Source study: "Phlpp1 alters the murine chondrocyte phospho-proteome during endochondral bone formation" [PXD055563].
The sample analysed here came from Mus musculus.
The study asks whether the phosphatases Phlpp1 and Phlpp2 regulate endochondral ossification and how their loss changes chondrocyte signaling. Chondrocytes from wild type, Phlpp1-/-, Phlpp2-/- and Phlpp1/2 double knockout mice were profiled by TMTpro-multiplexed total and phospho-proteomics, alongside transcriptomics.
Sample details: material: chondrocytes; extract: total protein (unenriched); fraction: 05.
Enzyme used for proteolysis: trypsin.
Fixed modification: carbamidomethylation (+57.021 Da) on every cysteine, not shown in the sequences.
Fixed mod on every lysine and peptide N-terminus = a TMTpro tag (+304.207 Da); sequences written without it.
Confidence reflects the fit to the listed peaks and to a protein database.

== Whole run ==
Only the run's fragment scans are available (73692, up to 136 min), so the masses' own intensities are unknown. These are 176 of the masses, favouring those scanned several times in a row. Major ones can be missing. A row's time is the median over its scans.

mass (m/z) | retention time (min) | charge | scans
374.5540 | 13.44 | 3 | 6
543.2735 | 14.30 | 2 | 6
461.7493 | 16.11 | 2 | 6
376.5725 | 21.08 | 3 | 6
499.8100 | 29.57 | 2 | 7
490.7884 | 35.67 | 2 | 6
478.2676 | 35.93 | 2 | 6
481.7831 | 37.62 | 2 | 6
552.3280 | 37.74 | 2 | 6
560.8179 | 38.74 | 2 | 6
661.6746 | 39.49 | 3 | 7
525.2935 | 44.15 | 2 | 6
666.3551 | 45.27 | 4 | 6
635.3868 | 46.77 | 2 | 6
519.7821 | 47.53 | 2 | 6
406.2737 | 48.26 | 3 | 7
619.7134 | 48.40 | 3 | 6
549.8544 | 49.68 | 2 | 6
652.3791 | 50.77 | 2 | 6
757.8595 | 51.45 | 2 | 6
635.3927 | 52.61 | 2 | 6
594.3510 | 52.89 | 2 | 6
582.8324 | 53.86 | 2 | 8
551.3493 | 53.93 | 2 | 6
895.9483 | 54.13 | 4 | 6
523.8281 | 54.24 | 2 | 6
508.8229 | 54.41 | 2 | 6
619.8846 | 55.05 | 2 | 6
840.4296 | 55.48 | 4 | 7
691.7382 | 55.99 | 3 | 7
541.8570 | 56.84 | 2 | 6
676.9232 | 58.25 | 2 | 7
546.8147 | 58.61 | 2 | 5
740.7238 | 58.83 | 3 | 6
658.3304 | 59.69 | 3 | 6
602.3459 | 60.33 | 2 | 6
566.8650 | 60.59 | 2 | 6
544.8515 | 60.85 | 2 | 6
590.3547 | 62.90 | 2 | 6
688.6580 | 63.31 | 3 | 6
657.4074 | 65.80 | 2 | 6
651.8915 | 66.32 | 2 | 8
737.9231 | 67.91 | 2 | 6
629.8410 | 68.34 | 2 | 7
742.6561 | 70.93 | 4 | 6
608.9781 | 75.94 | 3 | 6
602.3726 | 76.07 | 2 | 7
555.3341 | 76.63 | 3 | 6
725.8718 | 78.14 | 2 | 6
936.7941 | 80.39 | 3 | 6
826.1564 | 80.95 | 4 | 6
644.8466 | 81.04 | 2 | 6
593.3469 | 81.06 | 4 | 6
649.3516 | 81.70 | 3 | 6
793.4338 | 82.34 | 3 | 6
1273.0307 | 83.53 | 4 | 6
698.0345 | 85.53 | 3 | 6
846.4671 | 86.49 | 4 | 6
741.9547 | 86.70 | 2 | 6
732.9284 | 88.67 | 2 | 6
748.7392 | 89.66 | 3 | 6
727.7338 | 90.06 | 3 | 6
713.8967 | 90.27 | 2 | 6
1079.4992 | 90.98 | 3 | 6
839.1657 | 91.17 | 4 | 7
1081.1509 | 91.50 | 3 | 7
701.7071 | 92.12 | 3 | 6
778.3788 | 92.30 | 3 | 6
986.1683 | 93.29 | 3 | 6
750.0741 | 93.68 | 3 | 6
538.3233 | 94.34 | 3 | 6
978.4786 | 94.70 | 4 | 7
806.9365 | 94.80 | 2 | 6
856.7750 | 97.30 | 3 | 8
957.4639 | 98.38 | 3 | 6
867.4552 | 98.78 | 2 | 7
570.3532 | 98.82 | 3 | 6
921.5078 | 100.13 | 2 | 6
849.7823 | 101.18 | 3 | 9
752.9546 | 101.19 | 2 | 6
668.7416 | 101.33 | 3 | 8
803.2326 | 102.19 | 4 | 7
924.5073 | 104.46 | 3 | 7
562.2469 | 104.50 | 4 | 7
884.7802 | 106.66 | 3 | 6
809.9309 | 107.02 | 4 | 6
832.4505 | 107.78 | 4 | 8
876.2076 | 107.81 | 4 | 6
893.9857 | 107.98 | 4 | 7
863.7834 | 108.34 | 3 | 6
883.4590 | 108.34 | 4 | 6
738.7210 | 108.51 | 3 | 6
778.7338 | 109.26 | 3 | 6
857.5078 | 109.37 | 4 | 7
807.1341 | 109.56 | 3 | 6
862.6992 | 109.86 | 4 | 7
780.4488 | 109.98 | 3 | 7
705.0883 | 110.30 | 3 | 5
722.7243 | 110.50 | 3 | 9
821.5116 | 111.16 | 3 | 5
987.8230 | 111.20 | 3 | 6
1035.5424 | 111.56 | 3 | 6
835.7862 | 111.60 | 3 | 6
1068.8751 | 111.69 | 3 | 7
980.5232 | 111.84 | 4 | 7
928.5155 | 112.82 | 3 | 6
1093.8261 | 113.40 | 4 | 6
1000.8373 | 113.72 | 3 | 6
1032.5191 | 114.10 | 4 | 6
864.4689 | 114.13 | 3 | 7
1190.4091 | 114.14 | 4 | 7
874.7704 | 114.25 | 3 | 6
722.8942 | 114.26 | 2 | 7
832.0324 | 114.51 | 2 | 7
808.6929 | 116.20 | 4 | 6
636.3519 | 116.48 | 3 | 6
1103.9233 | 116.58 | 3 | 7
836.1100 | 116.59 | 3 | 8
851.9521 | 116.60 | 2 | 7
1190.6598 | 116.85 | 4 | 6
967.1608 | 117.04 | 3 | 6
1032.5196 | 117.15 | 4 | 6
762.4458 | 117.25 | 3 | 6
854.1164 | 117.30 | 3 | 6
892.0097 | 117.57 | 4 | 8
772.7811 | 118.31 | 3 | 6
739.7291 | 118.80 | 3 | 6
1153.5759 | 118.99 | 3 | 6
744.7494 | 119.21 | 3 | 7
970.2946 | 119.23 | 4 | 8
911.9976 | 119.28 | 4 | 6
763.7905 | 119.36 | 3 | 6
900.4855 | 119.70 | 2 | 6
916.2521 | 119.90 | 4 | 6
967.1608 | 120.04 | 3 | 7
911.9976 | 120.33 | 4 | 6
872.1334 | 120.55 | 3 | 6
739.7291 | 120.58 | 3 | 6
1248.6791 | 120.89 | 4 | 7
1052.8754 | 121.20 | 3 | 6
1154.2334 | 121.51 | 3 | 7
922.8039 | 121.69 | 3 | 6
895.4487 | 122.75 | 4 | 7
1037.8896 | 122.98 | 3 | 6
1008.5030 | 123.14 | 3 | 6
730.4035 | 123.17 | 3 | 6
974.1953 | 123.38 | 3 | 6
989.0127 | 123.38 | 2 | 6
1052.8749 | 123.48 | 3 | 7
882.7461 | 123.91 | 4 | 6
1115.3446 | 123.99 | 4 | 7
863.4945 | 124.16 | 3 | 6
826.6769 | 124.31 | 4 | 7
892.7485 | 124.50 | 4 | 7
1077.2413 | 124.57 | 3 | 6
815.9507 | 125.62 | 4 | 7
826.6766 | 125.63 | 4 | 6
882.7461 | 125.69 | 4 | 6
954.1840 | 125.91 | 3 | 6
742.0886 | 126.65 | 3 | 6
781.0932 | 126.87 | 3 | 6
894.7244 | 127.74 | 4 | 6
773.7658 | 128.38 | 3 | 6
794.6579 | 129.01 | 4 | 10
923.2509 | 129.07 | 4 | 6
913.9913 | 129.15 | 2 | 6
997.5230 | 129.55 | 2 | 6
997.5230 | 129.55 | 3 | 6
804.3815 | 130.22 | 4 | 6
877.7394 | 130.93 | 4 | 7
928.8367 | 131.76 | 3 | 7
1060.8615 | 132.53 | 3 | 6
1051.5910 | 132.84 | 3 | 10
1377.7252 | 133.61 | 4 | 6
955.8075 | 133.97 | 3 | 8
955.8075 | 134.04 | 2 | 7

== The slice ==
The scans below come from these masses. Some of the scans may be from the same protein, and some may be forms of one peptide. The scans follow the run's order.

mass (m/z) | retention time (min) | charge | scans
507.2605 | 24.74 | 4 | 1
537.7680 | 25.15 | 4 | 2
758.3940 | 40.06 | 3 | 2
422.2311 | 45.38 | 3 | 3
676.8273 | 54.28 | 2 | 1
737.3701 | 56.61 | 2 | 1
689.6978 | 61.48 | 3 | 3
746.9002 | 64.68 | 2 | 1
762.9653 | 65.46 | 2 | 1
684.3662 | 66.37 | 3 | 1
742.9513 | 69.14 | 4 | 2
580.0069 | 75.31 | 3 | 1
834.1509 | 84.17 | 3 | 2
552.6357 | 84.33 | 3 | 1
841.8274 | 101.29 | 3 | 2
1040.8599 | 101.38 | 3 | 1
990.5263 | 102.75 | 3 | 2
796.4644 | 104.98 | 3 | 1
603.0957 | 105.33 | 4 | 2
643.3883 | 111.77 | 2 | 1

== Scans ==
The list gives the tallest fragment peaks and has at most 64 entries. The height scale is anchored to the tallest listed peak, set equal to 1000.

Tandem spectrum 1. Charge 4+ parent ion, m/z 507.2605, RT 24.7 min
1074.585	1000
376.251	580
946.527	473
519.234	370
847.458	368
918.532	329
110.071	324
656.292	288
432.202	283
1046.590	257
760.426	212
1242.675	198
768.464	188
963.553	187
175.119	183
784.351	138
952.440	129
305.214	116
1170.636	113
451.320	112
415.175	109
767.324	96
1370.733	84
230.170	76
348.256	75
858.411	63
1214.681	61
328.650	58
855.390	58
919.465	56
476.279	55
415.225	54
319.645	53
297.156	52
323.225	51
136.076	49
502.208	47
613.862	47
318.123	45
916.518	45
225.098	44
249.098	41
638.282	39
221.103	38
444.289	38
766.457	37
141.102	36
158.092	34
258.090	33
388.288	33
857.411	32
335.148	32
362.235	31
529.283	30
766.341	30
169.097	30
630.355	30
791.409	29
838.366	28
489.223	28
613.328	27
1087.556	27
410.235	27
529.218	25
Peak assignments:
  110.071 immonium H
  141.102 int. PA-28
  158.092 y1-17
  169.097 int. PA
  175.119 y1
  225.098 int. HS
  258.090 int. PC
  297.156 int. QPA
  305.214 tag ion
  318.123 y2-17
  319.645 y5-18^2
  328.650 y5^2
  335.148 y2
  415.175 y3-17
  415.225 b5-18^2
  432.202 y3
  502.208 y4-17
  519.234 y4
  529.283 b7-17^2
  613.328 b9-17^2
  638.282 y5-18
  656.292 y5
  760.426 b4
  766.341 y6-18
  767.324 y6-17
  784.351 y6
  838.366 y7-17
  847.458 b5
  855.390 y7
  918.532 a6
  946.527 b6
  952.440 y8
  1046.590 a7
  1074.585 b7
  1214.681 a9
  1242.675 b9
  1370.733 b10
Proposed sequence: RPSDSVQPAQHSPCR
Confidence: very strong, 99%
From: Rhotekin (Rtkn, Q8C6B2)

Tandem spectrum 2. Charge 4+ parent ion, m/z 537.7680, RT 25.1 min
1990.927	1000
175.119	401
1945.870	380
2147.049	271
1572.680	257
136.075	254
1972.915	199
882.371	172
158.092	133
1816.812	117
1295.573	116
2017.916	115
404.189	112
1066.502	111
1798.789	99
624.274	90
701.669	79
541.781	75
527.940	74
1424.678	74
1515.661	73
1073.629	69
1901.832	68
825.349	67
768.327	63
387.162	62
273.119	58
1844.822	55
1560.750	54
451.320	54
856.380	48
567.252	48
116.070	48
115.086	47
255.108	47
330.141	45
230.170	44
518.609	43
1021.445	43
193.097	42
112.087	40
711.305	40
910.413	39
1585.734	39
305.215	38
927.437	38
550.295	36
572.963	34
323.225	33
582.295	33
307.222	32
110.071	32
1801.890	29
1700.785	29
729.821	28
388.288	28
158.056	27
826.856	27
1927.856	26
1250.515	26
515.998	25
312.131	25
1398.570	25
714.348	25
Peak assignments: no ion series assigned
Proposed sequence: no peptide assigned

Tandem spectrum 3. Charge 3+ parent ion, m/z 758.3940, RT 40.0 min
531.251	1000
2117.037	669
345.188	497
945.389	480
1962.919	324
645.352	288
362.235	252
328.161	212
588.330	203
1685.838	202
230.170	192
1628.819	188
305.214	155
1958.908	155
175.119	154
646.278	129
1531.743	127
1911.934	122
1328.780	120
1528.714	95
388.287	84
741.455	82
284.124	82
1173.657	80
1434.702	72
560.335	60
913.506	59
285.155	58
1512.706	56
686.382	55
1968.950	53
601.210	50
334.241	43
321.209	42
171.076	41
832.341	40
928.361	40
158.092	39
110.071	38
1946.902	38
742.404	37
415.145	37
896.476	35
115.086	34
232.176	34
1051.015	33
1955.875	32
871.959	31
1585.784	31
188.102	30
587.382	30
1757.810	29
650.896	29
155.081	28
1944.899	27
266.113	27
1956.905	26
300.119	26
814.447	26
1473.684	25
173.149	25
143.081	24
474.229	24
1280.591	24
Peak assignments:
  143.081 int. P(+15.99)G-28
  155.081 int. GP
  158.092 y1-17
  171.076 int. P(+15.99)G
  175.119 y1
  266.113 int. PEG-18
  284.124 int. PEG
  300.119 int. P(+15.99)GE
  305.214 tag ion
  328.161 y3-17
  334.241 a1
  345.188 y3
  362.235 b1
  415.145 int. P(+15.99)GED
  474.229 y4
  531.251 y5
  560.335 a3
  587.382 int. PGK
  588.330 b3
  601.210 int. P(+15.99)GEDGE
  645.352 b4
  646.278 y6
  742.404 b5
  814.447 b11^2
  832.341 y8
  871.959 b12^2
  896.476 b7
  928.361 y9-17
  945.389 y9
  1328.780 b8
  1434.702 y11
  1628.819 y13
  1685.838 y14
  1911.934 y16
Proposed sequence: GPEGPPGKP(+15.99)GEDGEP(+15.99)GR
Confidence: moderate, 75%
From: Collagen alpha-2(V) chain (Col5a2, Q3U962), if the peptide is right

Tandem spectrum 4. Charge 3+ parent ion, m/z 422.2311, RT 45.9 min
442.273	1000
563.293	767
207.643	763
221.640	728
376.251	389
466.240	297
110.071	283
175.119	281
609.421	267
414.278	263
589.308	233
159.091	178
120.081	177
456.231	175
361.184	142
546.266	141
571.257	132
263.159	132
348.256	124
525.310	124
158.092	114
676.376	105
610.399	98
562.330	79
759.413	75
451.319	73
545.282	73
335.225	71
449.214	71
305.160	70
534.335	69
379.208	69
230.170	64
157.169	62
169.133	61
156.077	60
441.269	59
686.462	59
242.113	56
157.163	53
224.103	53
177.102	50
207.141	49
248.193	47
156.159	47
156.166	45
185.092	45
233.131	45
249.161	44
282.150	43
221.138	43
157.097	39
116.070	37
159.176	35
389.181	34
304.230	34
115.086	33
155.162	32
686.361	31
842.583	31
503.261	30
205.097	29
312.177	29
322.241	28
Peak assignments:
  110.071 immonium H
  120.081 immonium F
  157.097 int. PS-28
  158.092 y1-17
  175.119 y1
  177.102 int. GF-28
  185.092 int. PS
  205.097 int. GF
  221.640 b1^2
  224.103 int. PSG-18
  242.113 int. PSG
  282.150 y5^2
  305.160 y2-17
  379.208 y3
  389.181 int. PSGF
  414.278 a1
  442.273 b1
  449.214 y4-17
  466.240 y4
  525.310 b2-64
  545.282 y5-18
  546.266 y5-17
  563.293 y5
  589.308 b2
  676.376 y6
  759.413 y7-64
Proposed sequence: HM(+15.99)LPSGFR
Confidence: very strong, 99%
From: Large ribosomal subunit protein eL32 (Rpl32, P62911)

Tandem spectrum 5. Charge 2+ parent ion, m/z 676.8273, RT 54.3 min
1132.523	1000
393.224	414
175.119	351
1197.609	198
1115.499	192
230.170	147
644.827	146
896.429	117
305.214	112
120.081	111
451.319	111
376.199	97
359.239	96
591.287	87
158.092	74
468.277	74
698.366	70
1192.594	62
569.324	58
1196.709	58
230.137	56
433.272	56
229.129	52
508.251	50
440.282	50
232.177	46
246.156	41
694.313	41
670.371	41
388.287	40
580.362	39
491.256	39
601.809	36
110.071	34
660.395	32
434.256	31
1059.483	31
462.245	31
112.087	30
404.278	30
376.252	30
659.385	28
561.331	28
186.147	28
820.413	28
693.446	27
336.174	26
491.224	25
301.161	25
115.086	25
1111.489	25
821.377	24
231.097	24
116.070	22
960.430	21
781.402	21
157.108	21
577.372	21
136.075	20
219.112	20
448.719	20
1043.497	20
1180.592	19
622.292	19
Peak assignments:
  112.087 immonium R-17
  120.081 immonium F
  136.075 immonium Y
  157.108 y1-18
  158.092 y1-17
  175.119 y1
  229.129 y2-17
  246.156 y2
  305.214 tag ion
  376.199 y3-17
  393.224 y3
  440.282 a1
  468.277 b1
  491.224 y4-17
  508.251 y4
  569.324 b2
  591.287 y5-64
  644.827 precursor-64^2
  670.371 a3
  698.366 b3
  781.402 b4-64
  821.377 y7-64
  896.429 b5-64
  960.430 b5
  1043.497 b6-64
Proposed sequence: YTEM(+15.99)DFAR
Confidence: very strong, 99%
From: mRNA turnover protein 4 homolog (Mrto4, Q9D0I8)

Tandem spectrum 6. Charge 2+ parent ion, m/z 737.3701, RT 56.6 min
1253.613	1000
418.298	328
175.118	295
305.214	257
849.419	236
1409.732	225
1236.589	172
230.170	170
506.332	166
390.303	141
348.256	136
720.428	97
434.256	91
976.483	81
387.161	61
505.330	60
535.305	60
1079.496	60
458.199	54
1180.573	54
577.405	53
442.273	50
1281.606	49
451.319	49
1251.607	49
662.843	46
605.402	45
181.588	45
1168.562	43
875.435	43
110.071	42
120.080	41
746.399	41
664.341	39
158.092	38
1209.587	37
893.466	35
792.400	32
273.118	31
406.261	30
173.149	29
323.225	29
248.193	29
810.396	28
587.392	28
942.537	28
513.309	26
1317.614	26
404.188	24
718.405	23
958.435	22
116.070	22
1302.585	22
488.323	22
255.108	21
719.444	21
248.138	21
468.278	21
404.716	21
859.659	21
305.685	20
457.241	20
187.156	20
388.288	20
Peak assignments:
  120.080 immonium F
  158.092 y1-17
  175.118 y1
  273.118 y2-17
  305.214 tag ion
  387.161 y3-17
  404.188 y3
  406.261 a1
  434.256 b1
  535.305 b2
  664.341 y5
  746.399 b4-64
  792.400 y6
  810.396 b4
  875.435 y7-64
  893.466 b5-64
  976.483 y8-64
  1281.606 b8-18
Proposed sequence: ETM(+15.99)QFLNDR
Confidence: very strong, 99%
From: Keratin, type I cuticular Ha1 (Krt31, Q61765) (or a close relative), a common contaminant

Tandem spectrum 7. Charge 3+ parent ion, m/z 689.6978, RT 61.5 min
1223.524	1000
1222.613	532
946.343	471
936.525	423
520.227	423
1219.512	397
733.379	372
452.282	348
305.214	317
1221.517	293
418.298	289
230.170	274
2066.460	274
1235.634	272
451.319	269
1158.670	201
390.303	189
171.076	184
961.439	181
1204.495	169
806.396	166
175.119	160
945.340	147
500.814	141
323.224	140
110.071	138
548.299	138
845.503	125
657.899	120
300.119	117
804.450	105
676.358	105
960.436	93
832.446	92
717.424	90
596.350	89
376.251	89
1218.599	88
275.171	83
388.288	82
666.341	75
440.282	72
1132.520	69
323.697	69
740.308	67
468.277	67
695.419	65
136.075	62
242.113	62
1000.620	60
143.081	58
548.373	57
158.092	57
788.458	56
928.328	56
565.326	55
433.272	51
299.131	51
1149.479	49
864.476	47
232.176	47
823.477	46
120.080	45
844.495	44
Peak assignments:
  158.092 y1-17
  175.119 y1
  305.214 tag ion
  376.251 b1
  433.272 b2
  548.299 b3
  596.350 y6
  676.358 b4
  695.419 y7
  733.379 b5
  804.450 a6
  823.477 y9
  832.446 b6
  936.525 y10
  1218.599 y13-17
  1235.634 y13
Proposed sequence: AGDQGVP(+15.99)GEP(+15.99)GAVGPLGPR
Confidence: moderate, 70%
From: Collagen alpha-2(V) chain (Col5a2, Q3U962), if the peptide is right

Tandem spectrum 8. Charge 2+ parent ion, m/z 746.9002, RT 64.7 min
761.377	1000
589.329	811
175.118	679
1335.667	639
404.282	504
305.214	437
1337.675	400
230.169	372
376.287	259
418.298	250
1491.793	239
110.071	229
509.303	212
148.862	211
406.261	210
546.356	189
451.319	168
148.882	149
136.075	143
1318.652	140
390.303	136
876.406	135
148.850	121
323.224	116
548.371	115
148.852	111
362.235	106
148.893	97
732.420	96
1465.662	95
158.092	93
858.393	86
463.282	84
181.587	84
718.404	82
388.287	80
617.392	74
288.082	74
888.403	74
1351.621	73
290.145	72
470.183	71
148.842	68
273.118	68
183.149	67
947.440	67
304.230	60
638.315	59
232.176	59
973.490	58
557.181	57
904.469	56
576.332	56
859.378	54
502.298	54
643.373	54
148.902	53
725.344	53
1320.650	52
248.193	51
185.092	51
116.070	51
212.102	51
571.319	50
Peak assignments:
  158.092 y1-17
  175.118 y1
  273.118 y2-17
  288.082 int. N(+0.98)GD
  290.145 y2
  305.214 tag ion
  390.303 a1
  418.298 b1
  502.298 y4
  546.356 b2
  571.319 y5-18
  589.329 y5
  617.392 b3
  732.420 b4
  761.377 y7
  858.393 y8-18
  859.378 y8-17
  876.406 y8
  904.469 b6
  947.440 y9
  973.490 b7-18
Proposed sequence: LQAN(+0.98)GDSLVDR
Confidence: very strong, 99%
From: Collectin-12 (Colec12, Q8K4Q8)

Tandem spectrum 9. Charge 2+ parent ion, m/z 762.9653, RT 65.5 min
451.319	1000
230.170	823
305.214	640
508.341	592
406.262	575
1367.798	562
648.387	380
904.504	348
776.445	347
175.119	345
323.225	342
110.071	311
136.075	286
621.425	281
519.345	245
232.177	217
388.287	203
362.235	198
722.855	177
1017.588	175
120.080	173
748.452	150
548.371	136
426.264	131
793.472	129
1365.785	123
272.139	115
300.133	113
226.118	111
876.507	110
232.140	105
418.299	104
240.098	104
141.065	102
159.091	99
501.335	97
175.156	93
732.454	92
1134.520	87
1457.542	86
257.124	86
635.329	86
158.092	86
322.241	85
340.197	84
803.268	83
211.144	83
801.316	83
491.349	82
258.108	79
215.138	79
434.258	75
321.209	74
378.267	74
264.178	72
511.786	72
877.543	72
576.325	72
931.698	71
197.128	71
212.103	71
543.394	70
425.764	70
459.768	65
Peak assignments:
  305.214 tag ion
  378.267 a1
  406.262 b1
  451.319 y1
  491.349 a2
  501.335 b2-18
  508.341 y2
  519.345 b2
  621.425 y3
  648.387 b3
  732.454 y4-17
  748.452 a4
  776.445 b4
  876.507 a5
  877.543 y5
  904.504 b5
  1017.588 b6
Proposed sequence: TIEQQIGK
Confidence: very strong, 99%
From: Copper-transporting ATPase 1 (Atp7a, Q64430)

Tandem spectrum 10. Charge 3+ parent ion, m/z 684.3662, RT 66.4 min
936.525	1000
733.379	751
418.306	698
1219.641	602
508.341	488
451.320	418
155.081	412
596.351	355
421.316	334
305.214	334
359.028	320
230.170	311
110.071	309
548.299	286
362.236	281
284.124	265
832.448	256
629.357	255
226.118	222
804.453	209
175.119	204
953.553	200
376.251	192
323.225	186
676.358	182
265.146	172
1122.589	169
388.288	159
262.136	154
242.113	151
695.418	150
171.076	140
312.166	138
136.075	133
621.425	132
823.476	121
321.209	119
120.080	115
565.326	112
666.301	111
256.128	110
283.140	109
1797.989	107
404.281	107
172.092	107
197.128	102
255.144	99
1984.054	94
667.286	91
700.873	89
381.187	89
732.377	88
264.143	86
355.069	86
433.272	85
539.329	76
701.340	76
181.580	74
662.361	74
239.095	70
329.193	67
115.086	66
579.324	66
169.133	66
Peak assignments:
  175.119 y1
  242.113 int. P(+15.99)GA
  255.144 y2-17
  284.124 int. PGE
  305.214 tag ion
  312.166 y3-17
  329.193 y3
  376.251 b1
  433.272 b2
  539.329 y5
  548.299 b3
  579.324 y6-17
  596.351 y6
  676.358 b4
  695.418 y7
  733.379 b5
  804.453 a6
  823.476 y9
  832.448 b6
  936.525 y10
  1122.589 y12
  1219.641 y13
Proposed sequence: AGDQGVPGEP(+15.99)GAVGPLGPR
Confidence: strong, 90%
From: Collagen alpha-2(V) chain (Col5a2, Q3U962)

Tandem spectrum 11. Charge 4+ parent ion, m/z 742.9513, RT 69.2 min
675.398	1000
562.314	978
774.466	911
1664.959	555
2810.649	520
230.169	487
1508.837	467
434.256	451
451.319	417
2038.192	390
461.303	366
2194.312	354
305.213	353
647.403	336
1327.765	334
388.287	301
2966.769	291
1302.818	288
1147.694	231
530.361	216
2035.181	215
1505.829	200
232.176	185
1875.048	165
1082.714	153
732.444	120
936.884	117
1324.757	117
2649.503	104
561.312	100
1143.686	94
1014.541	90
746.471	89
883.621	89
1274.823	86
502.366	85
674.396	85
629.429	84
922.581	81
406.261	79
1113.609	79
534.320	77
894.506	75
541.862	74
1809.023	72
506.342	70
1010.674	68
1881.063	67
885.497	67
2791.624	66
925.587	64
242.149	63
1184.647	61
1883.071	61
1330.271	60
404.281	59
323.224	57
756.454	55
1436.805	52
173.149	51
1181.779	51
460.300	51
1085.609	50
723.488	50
Peak assignments:
  242.149 int. QI
  305.213 tag ion
  406.261 a1
  434.256 b1
  451.319 y1
  502.366 int. PK-28
  506.342 y3^2
  530.361 int. PK
  534.320 a2
  541.862 y4^2
  562.314 b2
  629.429 int. VPK
  647.403 a3
  675.398 b3
  732.444 y11^3
  746.471 a4
  756.454 b4-18
  774.466 b4
  883.621 y2
  885.497 b10-18^2
  894.506 b10^2
  1014.541 int. PKPEEE
  1082.714 y4
  1147.694 y12^2
  1181.779 y5
Proposed sequence: EQIVPKPEEEVAQKK
Confidence: very strong, 99%
From: Large ribosomal subunit protein uL22 (Rpl17, Q9CPR4)

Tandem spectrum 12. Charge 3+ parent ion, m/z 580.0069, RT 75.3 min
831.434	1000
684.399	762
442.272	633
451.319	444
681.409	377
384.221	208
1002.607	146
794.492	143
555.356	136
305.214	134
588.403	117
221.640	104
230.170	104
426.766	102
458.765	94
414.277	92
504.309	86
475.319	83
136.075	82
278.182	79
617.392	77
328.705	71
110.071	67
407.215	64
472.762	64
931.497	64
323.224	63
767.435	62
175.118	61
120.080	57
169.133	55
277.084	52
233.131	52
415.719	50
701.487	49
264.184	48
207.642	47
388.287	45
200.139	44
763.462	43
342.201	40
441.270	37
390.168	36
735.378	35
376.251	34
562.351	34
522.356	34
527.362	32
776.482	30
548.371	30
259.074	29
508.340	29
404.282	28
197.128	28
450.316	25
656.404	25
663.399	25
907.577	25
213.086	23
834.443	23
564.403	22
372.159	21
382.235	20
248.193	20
Peak assignments:
  110.071 immonium H
  221.640 b1^2
  259.074 int. EM(+15.99)-18
  277.084 int. EM(+15.99)
  278.182 b2^2
  305.214 tag ion
  372.159 int. IEM(+15.99)-18
  390.168 int. IEM(+15.99)
  407.215 b4-18^2
  414.277 a1
  442.272 b1
  451.319 y1
  472.762 b5^2
  527.362 a2
  555.356 b2
  562.351 y2-18
  656.404 a3
  663.399 y3-18
  681.409 y3
  684.399 b3
  767.435 b4-64
  776.482 y4-18
  794.492 y4
  831.434 b4
  907.577 y5
Proposed sequence: HIEM(+15.99)ILTEK
Confidence: very strong, 99%
From: Large ribosomal subunit protein uL22 (Rpl17, Q9CPR4)

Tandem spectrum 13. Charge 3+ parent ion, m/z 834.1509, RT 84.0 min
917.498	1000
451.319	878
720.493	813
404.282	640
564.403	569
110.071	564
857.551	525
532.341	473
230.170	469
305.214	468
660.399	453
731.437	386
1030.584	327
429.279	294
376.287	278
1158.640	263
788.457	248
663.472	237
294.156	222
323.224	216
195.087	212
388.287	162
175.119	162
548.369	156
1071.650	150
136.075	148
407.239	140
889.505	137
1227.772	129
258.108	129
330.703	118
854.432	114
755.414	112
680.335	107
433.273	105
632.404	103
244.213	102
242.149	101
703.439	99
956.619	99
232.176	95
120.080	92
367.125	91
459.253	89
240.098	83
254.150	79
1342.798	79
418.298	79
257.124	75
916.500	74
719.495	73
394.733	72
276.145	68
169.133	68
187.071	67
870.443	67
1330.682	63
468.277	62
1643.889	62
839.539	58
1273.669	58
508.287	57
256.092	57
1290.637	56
Peak assignments:
  110.071 immonium H
  187.071 int. GE
  195.087 int. HG
  240.098 int. AGE-18
  242.149 int. LQ
  257.124 int. QQ
  258.108 int. AGE
  294.156 int. VHG
  305.214 tag ion
  376.287 a1
  404.282 b1
  407.239 int. LVHG
  429.279 y5^2
  451.319 y1
  532.341 b2
  564.403 y2
  632.404 a3
  660.399 b3
  663.472 y3
  703.439 a4
  720.493 y4
  731.437 b4
  788.457 b5
  857.551 y5
  889.505 a6
  917.498 b6
  956.619 y6
  1030.584 b7
  1158.640 b8
  1227.772 y9
  1273.669 b9
  1330.682 b10
  1342.798 y10
  1643.889 b13
Proposed sequence: VQQAGELQN(+0.98)GTLVHGVLK
Confidence: very strong, 99%
From: Rhotekin (Rtkn, Q8C6B2)

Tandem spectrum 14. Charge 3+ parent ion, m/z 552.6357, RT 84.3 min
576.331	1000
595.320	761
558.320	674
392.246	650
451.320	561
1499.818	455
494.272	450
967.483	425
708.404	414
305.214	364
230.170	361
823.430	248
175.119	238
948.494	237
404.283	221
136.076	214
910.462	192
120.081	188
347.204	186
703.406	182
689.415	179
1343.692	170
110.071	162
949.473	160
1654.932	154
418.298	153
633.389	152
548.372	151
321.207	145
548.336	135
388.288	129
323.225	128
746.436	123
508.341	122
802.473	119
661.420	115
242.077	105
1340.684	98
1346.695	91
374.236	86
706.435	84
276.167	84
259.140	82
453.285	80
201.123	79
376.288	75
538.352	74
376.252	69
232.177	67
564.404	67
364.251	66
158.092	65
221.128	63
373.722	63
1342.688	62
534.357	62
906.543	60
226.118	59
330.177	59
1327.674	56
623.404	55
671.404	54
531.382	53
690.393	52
Peak assignments:
  120.081 immonium F
  158.092 y1-17
  175.119 y1
  201.123 int. SL
  259.140 y2-17
  276.167 y2
  305.214 tag ion
  330.177 y3-17
  347.204 y3
  364.251 a1
  392.246 b1
  494.272 y4
  548.336 a3
  558.320 b3-18
  576.331 b3
  595.320 y5
  661.420 a4
  671.404 b4-18
  689.415 b4
  690.393 y6-18
  708.404 y6
  746.436 b5
  823.430 y7
  910.462 y8
  948.494 b7
  949.473 y9-18
  967.483 y9
Proposed sequence: SPSLGSDLTFATR
Confidence: very strong, 99%
From: Beta-2-syntrophin (Sntb2, Q61235)

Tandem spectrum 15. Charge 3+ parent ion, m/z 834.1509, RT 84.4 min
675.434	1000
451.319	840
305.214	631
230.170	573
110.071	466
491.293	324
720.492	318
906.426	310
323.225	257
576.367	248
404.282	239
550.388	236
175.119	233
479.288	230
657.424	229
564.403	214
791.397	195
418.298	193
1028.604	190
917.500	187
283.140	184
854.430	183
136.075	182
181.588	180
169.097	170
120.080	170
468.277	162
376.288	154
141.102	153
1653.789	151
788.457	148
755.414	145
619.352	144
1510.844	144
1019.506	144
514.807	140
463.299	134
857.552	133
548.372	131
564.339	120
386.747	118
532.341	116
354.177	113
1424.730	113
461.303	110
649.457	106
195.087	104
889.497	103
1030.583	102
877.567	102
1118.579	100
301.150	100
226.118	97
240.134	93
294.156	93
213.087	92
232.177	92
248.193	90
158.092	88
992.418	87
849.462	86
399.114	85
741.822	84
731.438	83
The same precursor as scan 13 and at about the same time. Recurring here: that scan's b4, b5, b6, b7, y1, y2, y4 and y5.
Peak assignments:
  110.071 immonium H
  294.156 int. VHG
  305.214 tag ion
  376.288 a1
  404.282 b1
  451.319 y1
  532.341 b2
  564.403 y2
  720.492 y4
  731.438 b4
  788.457 b5
  857.552 y5
  917.500 b6
  1030.583 b7
Proposed sequence: VQQAGELQN(+0.98)GTLVHGVLK
Confidence: strong, 85%
From: Rhotekin (Rtkn, Q8C6B2)

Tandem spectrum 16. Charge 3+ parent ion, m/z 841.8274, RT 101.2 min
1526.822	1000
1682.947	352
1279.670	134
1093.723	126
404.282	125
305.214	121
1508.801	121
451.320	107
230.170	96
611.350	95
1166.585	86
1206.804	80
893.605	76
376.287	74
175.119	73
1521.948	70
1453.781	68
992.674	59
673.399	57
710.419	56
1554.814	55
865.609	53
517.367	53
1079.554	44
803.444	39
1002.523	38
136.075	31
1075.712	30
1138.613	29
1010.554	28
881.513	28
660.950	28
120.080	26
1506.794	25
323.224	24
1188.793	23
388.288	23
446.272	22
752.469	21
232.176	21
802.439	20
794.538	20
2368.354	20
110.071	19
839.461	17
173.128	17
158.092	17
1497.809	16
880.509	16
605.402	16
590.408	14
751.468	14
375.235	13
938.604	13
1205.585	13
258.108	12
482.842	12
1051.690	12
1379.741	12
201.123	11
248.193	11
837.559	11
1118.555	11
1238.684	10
Peak assignments:
  136.075 immonium Y
  305.214 tag ion
  451.320 y1
  611.350 y2
  710.419 y3
  752.469 b9-18^2
  794.538 b2
  839.461 y4
  865.609 a3
  893.605 b3
  992.674 b4
  1002.523 y5
  1075.712 b5-18
  1093.723 b5
  1188.793 b6-18
  1206.804 b6
  1521.948 b9
Proposed sequence: KGVVTLLSDYEVCK
Confidence: very strong, 99%
From: mRNA turnover protein 4 homolog (Mrto4, Q9D0I8)
Further peaks fit a co-eluting peptide: VISFEEQVASIR (2+, m/z 841.48): y1 175.119, y3 375.235, y4 446.272, b2 517.367, y6 673.399, b4 751.468, y7 802.439, b5 880.509

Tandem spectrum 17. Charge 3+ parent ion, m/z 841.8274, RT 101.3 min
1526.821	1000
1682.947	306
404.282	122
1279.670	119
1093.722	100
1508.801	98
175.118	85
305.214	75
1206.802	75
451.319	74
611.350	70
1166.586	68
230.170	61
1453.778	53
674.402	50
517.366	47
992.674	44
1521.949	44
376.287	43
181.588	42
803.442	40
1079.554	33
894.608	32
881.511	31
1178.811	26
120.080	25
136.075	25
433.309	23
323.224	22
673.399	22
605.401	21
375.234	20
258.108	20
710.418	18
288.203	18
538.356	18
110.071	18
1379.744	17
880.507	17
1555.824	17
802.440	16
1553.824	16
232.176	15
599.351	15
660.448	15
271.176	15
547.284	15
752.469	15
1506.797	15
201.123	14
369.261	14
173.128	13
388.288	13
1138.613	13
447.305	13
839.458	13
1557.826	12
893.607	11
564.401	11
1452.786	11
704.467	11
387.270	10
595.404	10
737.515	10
The same precursor as scan 16 and at about the same time. Shared peaks include scan 16's b4, b5, b6, b9, y1, y2, y3 and y4.
Peak assignments:
  136.075 immonium Y
  305.214 tag ion
  369.261 b1^2
  433.309 y1-18
  447.305 b3^2
  451.319 y1
  538.356 b5-18^2
  611.350 y2
  660.448 b7^2
  710.418 y3
  737.515 b1
  752.469 b9-18^2
  839.458 y4
  893.607 b3
  992.674 b4
  1093.722 b5
  1178.811 a6
  1206.802 b6
  1521.949 b9
Proposed sequence: KGVVTLLSDYEVCK
Confidence: very strong, 99%
From: mRNA turnover protein 4 homolog (Mrto4, Q9D0I8)
Further peaks fit a co-eluting peptide: VISFEEQVASIR (2+, m/z 841.48): y1 175.118, y2 288.203, y3 375.234, b2 517.366, y6 673.399, y7 802.440, b5 880.507

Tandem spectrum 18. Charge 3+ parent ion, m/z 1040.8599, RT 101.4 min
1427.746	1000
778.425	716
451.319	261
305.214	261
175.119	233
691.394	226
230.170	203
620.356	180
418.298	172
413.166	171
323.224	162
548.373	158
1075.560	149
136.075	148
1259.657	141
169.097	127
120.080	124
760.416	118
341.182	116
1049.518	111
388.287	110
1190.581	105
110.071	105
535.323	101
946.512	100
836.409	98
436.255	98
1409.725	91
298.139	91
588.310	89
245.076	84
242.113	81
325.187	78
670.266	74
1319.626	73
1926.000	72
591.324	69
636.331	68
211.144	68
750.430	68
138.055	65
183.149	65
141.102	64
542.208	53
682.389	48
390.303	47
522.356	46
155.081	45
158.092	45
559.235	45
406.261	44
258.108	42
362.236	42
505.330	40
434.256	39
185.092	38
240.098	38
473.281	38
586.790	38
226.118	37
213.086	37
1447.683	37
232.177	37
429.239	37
Peak assignments:
  120.080 immonium F
  141.102 int. PA-28
  158.092 y1-17
  169.097 int. PA
  175.119 y1
  183.149 int. PL-28
  185.092 int. SP
  211.144 int. PL
  240.098 int. EQ-18
  245.076 int. ED
  258.108 int. EQ
  298.139 int. PAE
  305.214 tag ion
  325.187 int. PLN
  390.303 a1
  413.166 int. PAED
  418.298 b1
  505.330 b2
  542.208 int. PAEDE
  620.356 b3
  636.331 y6
  670.266 int. PAEDEQ
  691.394 b4
  750.430 a5
  760.416 b5-18
  778.425 b5
  836.409 y8
  946.512 b7
  1049.518 y10
  1075.560 b8
  1190.581 b9
  1259.657 y12
  1319.626 b10
  1409.725 y14-18
  1427.746 y14
  1447.683 b11
Proposed sequence: LSDASPAEDEQFVPAPLNVAETSSSVR
Confidence: very strong, 99%
From: Kinectin (Ktn1, Q61595)

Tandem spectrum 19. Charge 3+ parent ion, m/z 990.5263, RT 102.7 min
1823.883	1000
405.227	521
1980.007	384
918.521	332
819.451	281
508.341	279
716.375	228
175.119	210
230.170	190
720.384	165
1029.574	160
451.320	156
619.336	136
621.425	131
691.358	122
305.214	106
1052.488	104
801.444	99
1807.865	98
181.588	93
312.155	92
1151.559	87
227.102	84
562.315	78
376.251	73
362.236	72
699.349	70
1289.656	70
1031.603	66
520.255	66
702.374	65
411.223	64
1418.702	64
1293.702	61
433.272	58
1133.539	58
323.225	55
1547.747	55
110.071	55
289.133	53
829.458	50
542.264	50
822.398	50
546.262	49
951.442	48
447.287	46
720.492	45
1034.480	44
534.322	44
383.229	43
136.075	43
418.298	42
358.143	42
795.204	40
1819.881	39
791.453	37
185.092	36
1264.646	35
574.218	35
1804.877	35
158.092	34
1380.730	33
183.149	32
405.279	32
Peak assignments:
  305.214 tag ion
  358.143 int. PEM
  376.251 b1
  447.287 b2
  451.320 y1
  508.341 y2
  574.218 int. PEMSE
  619.336 b4
  621.425 y3
  702.374 b5-18
  720.384 b5
  720.492 y4
  791.453 a6
  801.444 b6-18
  819.451 b6
  918.521 b7
  1031.603 b8
  1293.702 y9
  1380.730 y10
Proposed sequence: AAGDTVVIENSDISPEMSEVIGK
Confidence: very strong, 99%
From: a variant or close relative of Kinectin (Ktn1, Q61595)
Further peaks fit a co-eluting peptide: GAEEMETVIPVDVMR (2+, m/z 990.51): y1 175.119, y3 405.227, b2 433.272, y4 520.255, b3 562.315, b4 691.358, y6 716.375, b5 822.398, y7 829.458, b6 951.442, y9 1029.574, b7 1052.488, b8 1151.559, b9 1264.646, y11 1289.656, y12 1418.702, y13 1547.747

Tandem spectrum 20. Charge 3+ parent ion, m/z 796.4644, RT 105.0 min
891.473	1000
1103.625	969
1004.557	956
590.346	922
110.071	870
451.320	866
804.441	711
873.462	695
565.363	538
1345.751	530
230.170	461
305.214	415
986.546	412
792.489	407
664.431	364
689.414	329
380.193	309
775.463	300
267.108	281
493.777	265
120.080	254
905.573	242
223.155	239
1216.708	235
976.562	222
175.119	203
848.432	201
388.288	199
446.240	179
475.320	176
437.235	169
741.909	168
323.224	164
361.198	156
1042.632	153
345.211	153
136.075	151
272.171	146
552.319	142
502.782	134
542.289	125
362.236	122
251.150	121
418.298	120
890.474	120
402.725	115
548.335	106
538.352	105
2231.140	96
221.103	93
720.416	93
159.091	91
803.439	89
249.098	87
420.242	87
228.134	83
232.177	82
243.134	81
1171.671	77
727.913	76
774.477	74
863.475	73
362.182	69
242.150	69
Peak assignments:
  110.071 immonium H
  223.155 int. HI-28
  228.134 int. QV
  242.150 int. IQ
  243.134 int. IE
  249.098 int. EH-18
  251.150 int. HI
  267.108 int. EH
  305.214 tag ion
  362.182 int. IEH-18
  362.236 b1
  380.193 int. IEH
  451.320 y1
  475.320 b2
  548.335 y2-17
  565.363 y2
  590.346 b3
  664.431 y3
  689.414 b4
  741.909 b11^2
  774.477 y4-18
  775.463 y4-17
  792.489 y4
  804.441 b5
  863.475 a6
  873.462 b6-18
  891.473 b6
  905.573 y5
  976.562 a7
  986.546 b7-18
  1004.557 b7
  1042.632 y6
  1103.625 b8
  1171.671 y7
  1216.708 b9
  1345.751 b10
Proposed sequence: GLDVDSLVIEHIQVNK
Confidence: very strong, 99%
From: Large ribosomal subunit protein uL22 (Rpl17, Q9CPR4)

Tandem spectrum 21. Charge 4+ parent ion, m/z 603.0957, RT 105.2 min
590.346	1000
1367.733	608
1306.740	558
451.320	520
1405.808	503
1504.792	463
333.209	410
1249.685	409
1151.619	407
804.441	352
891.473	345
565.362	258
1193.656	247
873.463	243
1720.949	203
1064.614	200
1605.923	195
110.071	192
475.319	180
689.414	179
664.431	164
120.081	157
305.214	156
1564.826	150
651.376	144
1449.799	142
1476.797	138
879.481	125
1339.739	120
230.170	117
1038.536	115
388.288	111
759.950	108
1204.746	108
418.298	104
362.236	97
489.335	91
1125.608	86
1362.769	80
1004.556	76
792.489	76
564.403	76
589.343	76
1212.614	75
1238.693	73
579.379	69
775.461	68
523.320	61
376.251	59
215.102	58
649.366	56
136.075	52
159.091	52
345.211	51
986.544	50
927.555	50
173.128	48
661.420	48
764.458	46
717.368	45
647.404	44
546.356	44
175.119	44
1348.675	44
Against scan 20, this peptide measures about 21.98 Da heavier. Recurring here: scan 20's b4, b5, b6, b7, y1, y2, y3 and y4. Moved by the same mass: scan 20's b10 to 1367.733, y7 to 1193.656.
Peak assignments:
  110.071 immonium H
  215.102 int. DV
  305.214 tag ion
  362.236 b1
  451.320 y1
  475.319 b2
  565.362 y2
  590.346 b3
  647.404 y3-17
  661.420 a4
  664.431 y3
  689.414 b4
  759.950 y10^2
  775.461 y4-17
  792.489 y4
  804.441 b5
  873.463 b13^2
  891.473 b6
  986.544 b7-18
  1004.556 b7
  1193.656 y7
  1306.740 y8
  1339.739 a10
  1367.733 b10
  1405.808 y9
  1476.797 a11
  1504.792 b11
  1605.923 y11
  1720.949 y12
Proposed sequence: GLDVDSLVIEHIQVNK and a sodium ion in place of a proton (+21.982 Da), position not fixed by the fragments
Confidence: strong, 90%
From: Large ribosomal subunit protein uL22 (Rpl17, Q9CPR4)

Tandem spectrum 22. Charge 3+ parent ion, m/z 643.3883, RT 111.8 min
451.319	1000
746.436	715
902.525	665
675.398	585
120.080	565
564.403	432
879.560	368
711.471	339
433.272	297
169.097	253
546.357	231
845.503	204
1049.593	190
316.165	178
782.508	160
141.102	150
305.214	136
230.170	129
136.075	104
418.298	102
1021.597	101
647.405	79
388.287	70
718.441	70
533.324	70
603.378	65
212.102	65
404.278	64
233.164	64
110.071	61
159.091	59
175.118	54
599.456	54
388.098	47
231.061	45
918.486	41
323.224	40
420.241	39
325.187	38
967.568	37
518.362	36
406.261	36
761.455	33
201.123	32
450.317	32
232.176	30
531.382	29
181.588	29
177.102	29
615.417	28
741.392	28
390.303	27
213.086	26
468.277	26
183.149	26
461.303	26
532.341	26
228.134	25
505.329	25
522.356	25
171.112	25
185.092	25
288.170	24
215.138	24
Peak assignments:
  120.080 immonium F
  141.102 int. PA-28
  169.097 int. PA
  171.112 int. AV
  228.134 int. AVG
  305.214 tag ion
  316.165 int. FPA
  433.272 b1
  451.319 y1
  518.362 a2
  546.357 b2
  564.403 y2
  647.405 a3
  675.398 b3
  711.471 y3
  718.441 a4
  746.436 b4
  782.508 y4
  845.503 b5
  879.560 y5
  902.525 b6
  1021.597 a7
  1049.593 b7
Proposed sequence: QIEAVGFPAFIK
Confidence: very strong, 99%
From: Copper-transporting ATPase 1 (Atp7a, Q64430)

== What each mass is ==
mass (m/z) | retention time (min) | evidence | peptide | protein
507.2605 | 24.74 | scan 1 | RPSDSVQPAQHSPCR | Rtkn
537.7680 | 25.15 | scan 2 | unlabelled | -
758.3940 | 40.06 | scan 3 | GPEGPPGKP(+15.99)GEDGEP(+15.99)GR (uncertain) | Col5a2, if the peptide is right
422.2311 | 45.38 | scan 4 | HM(+15.99)LPSGFR | Rpl32
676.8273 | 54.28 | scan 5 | YTEM(+15.99)DFAR | Mrto4
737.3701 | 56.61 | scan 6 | ETM(+15.99)QFLNDR | Krt31 (or a close relative), a contaminant
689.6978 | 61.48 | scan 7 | AGDQGVP(+15.99)GEP(+15.99)GAVGPLGPR (uncertain) | Col5a2, if the peptide is right
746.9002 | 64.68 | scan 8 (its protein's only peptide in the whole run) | LQAN(+0.98)GDSLVDR | Colec12 (rests on one peptide)
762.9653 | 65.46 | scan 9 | TIEQQIGK | Atp7a
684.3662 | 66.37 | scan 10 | AGDQGVPGEP(+15.99)GAVGPLGPR | Col5a2
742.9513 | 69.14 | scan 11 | EQIVPKPEEEVAQKK | Rpl17
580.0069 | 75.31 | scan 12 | HIEM(+15.99)ILTEK | Rpl17
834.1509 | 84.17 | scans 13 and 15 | VQQAGELQN(+0.98)GTLVHGVLK | Rtkn
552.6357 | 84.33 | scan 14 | SPSLGSDLTFATR | Sntb2
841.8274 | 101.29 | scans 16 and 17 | KGVVTLLSDYEVCK | Mrto4
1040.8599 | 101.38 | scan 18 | LSDASPAEDEQFVPAPLNVAETSSSVR | Ktn1
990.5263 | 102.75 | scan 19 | AAGDTVVIENSDISPEMSEVIGK | a variant or close relative of Ktn1
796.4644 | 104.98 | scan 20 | GLDVDSLVIEHIQVNK | Rpl17
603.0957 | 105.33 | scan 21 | GLDVDSLVIEHIQVNK with a sodium ion in place of a proton (+21.982 Da); the site is not settled | Rpl17
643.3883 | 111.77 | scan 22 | QIEAVGFPAFIK | Atp7a

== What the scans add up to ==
- Scans 1, 13 and 15: 2 peptides of Rhotekin (Rtkn, Q8C6B2). These scans cover residues 104-118 and 318-335 of its 564 residues.
- Scans 5, 16 and 17: 2 peptides of mRNA turnover protein 4 homolog (Mrto4, Q9D0I8). These scans cover residues 119-126 and 164-177 of its 239 residues.
- Scans 9 and 22: 2 peptides of Copper-transporting ATPase 1 (Atp7a, Q64430). These scans cover residues 25-32 and 228-239 of its 1491 residues.
- Scans 11, 12, 20 and 21: 3 peptides of Large ribosomal subunit protein uL22 (Rpl17, Q9CPR4). These scans cover residues 106-121 and 145-168 of its 184 residues.
- Scans 18 and 19: 2 peptides of Kinectin (Ktn1, Q61595) or of its close relatives.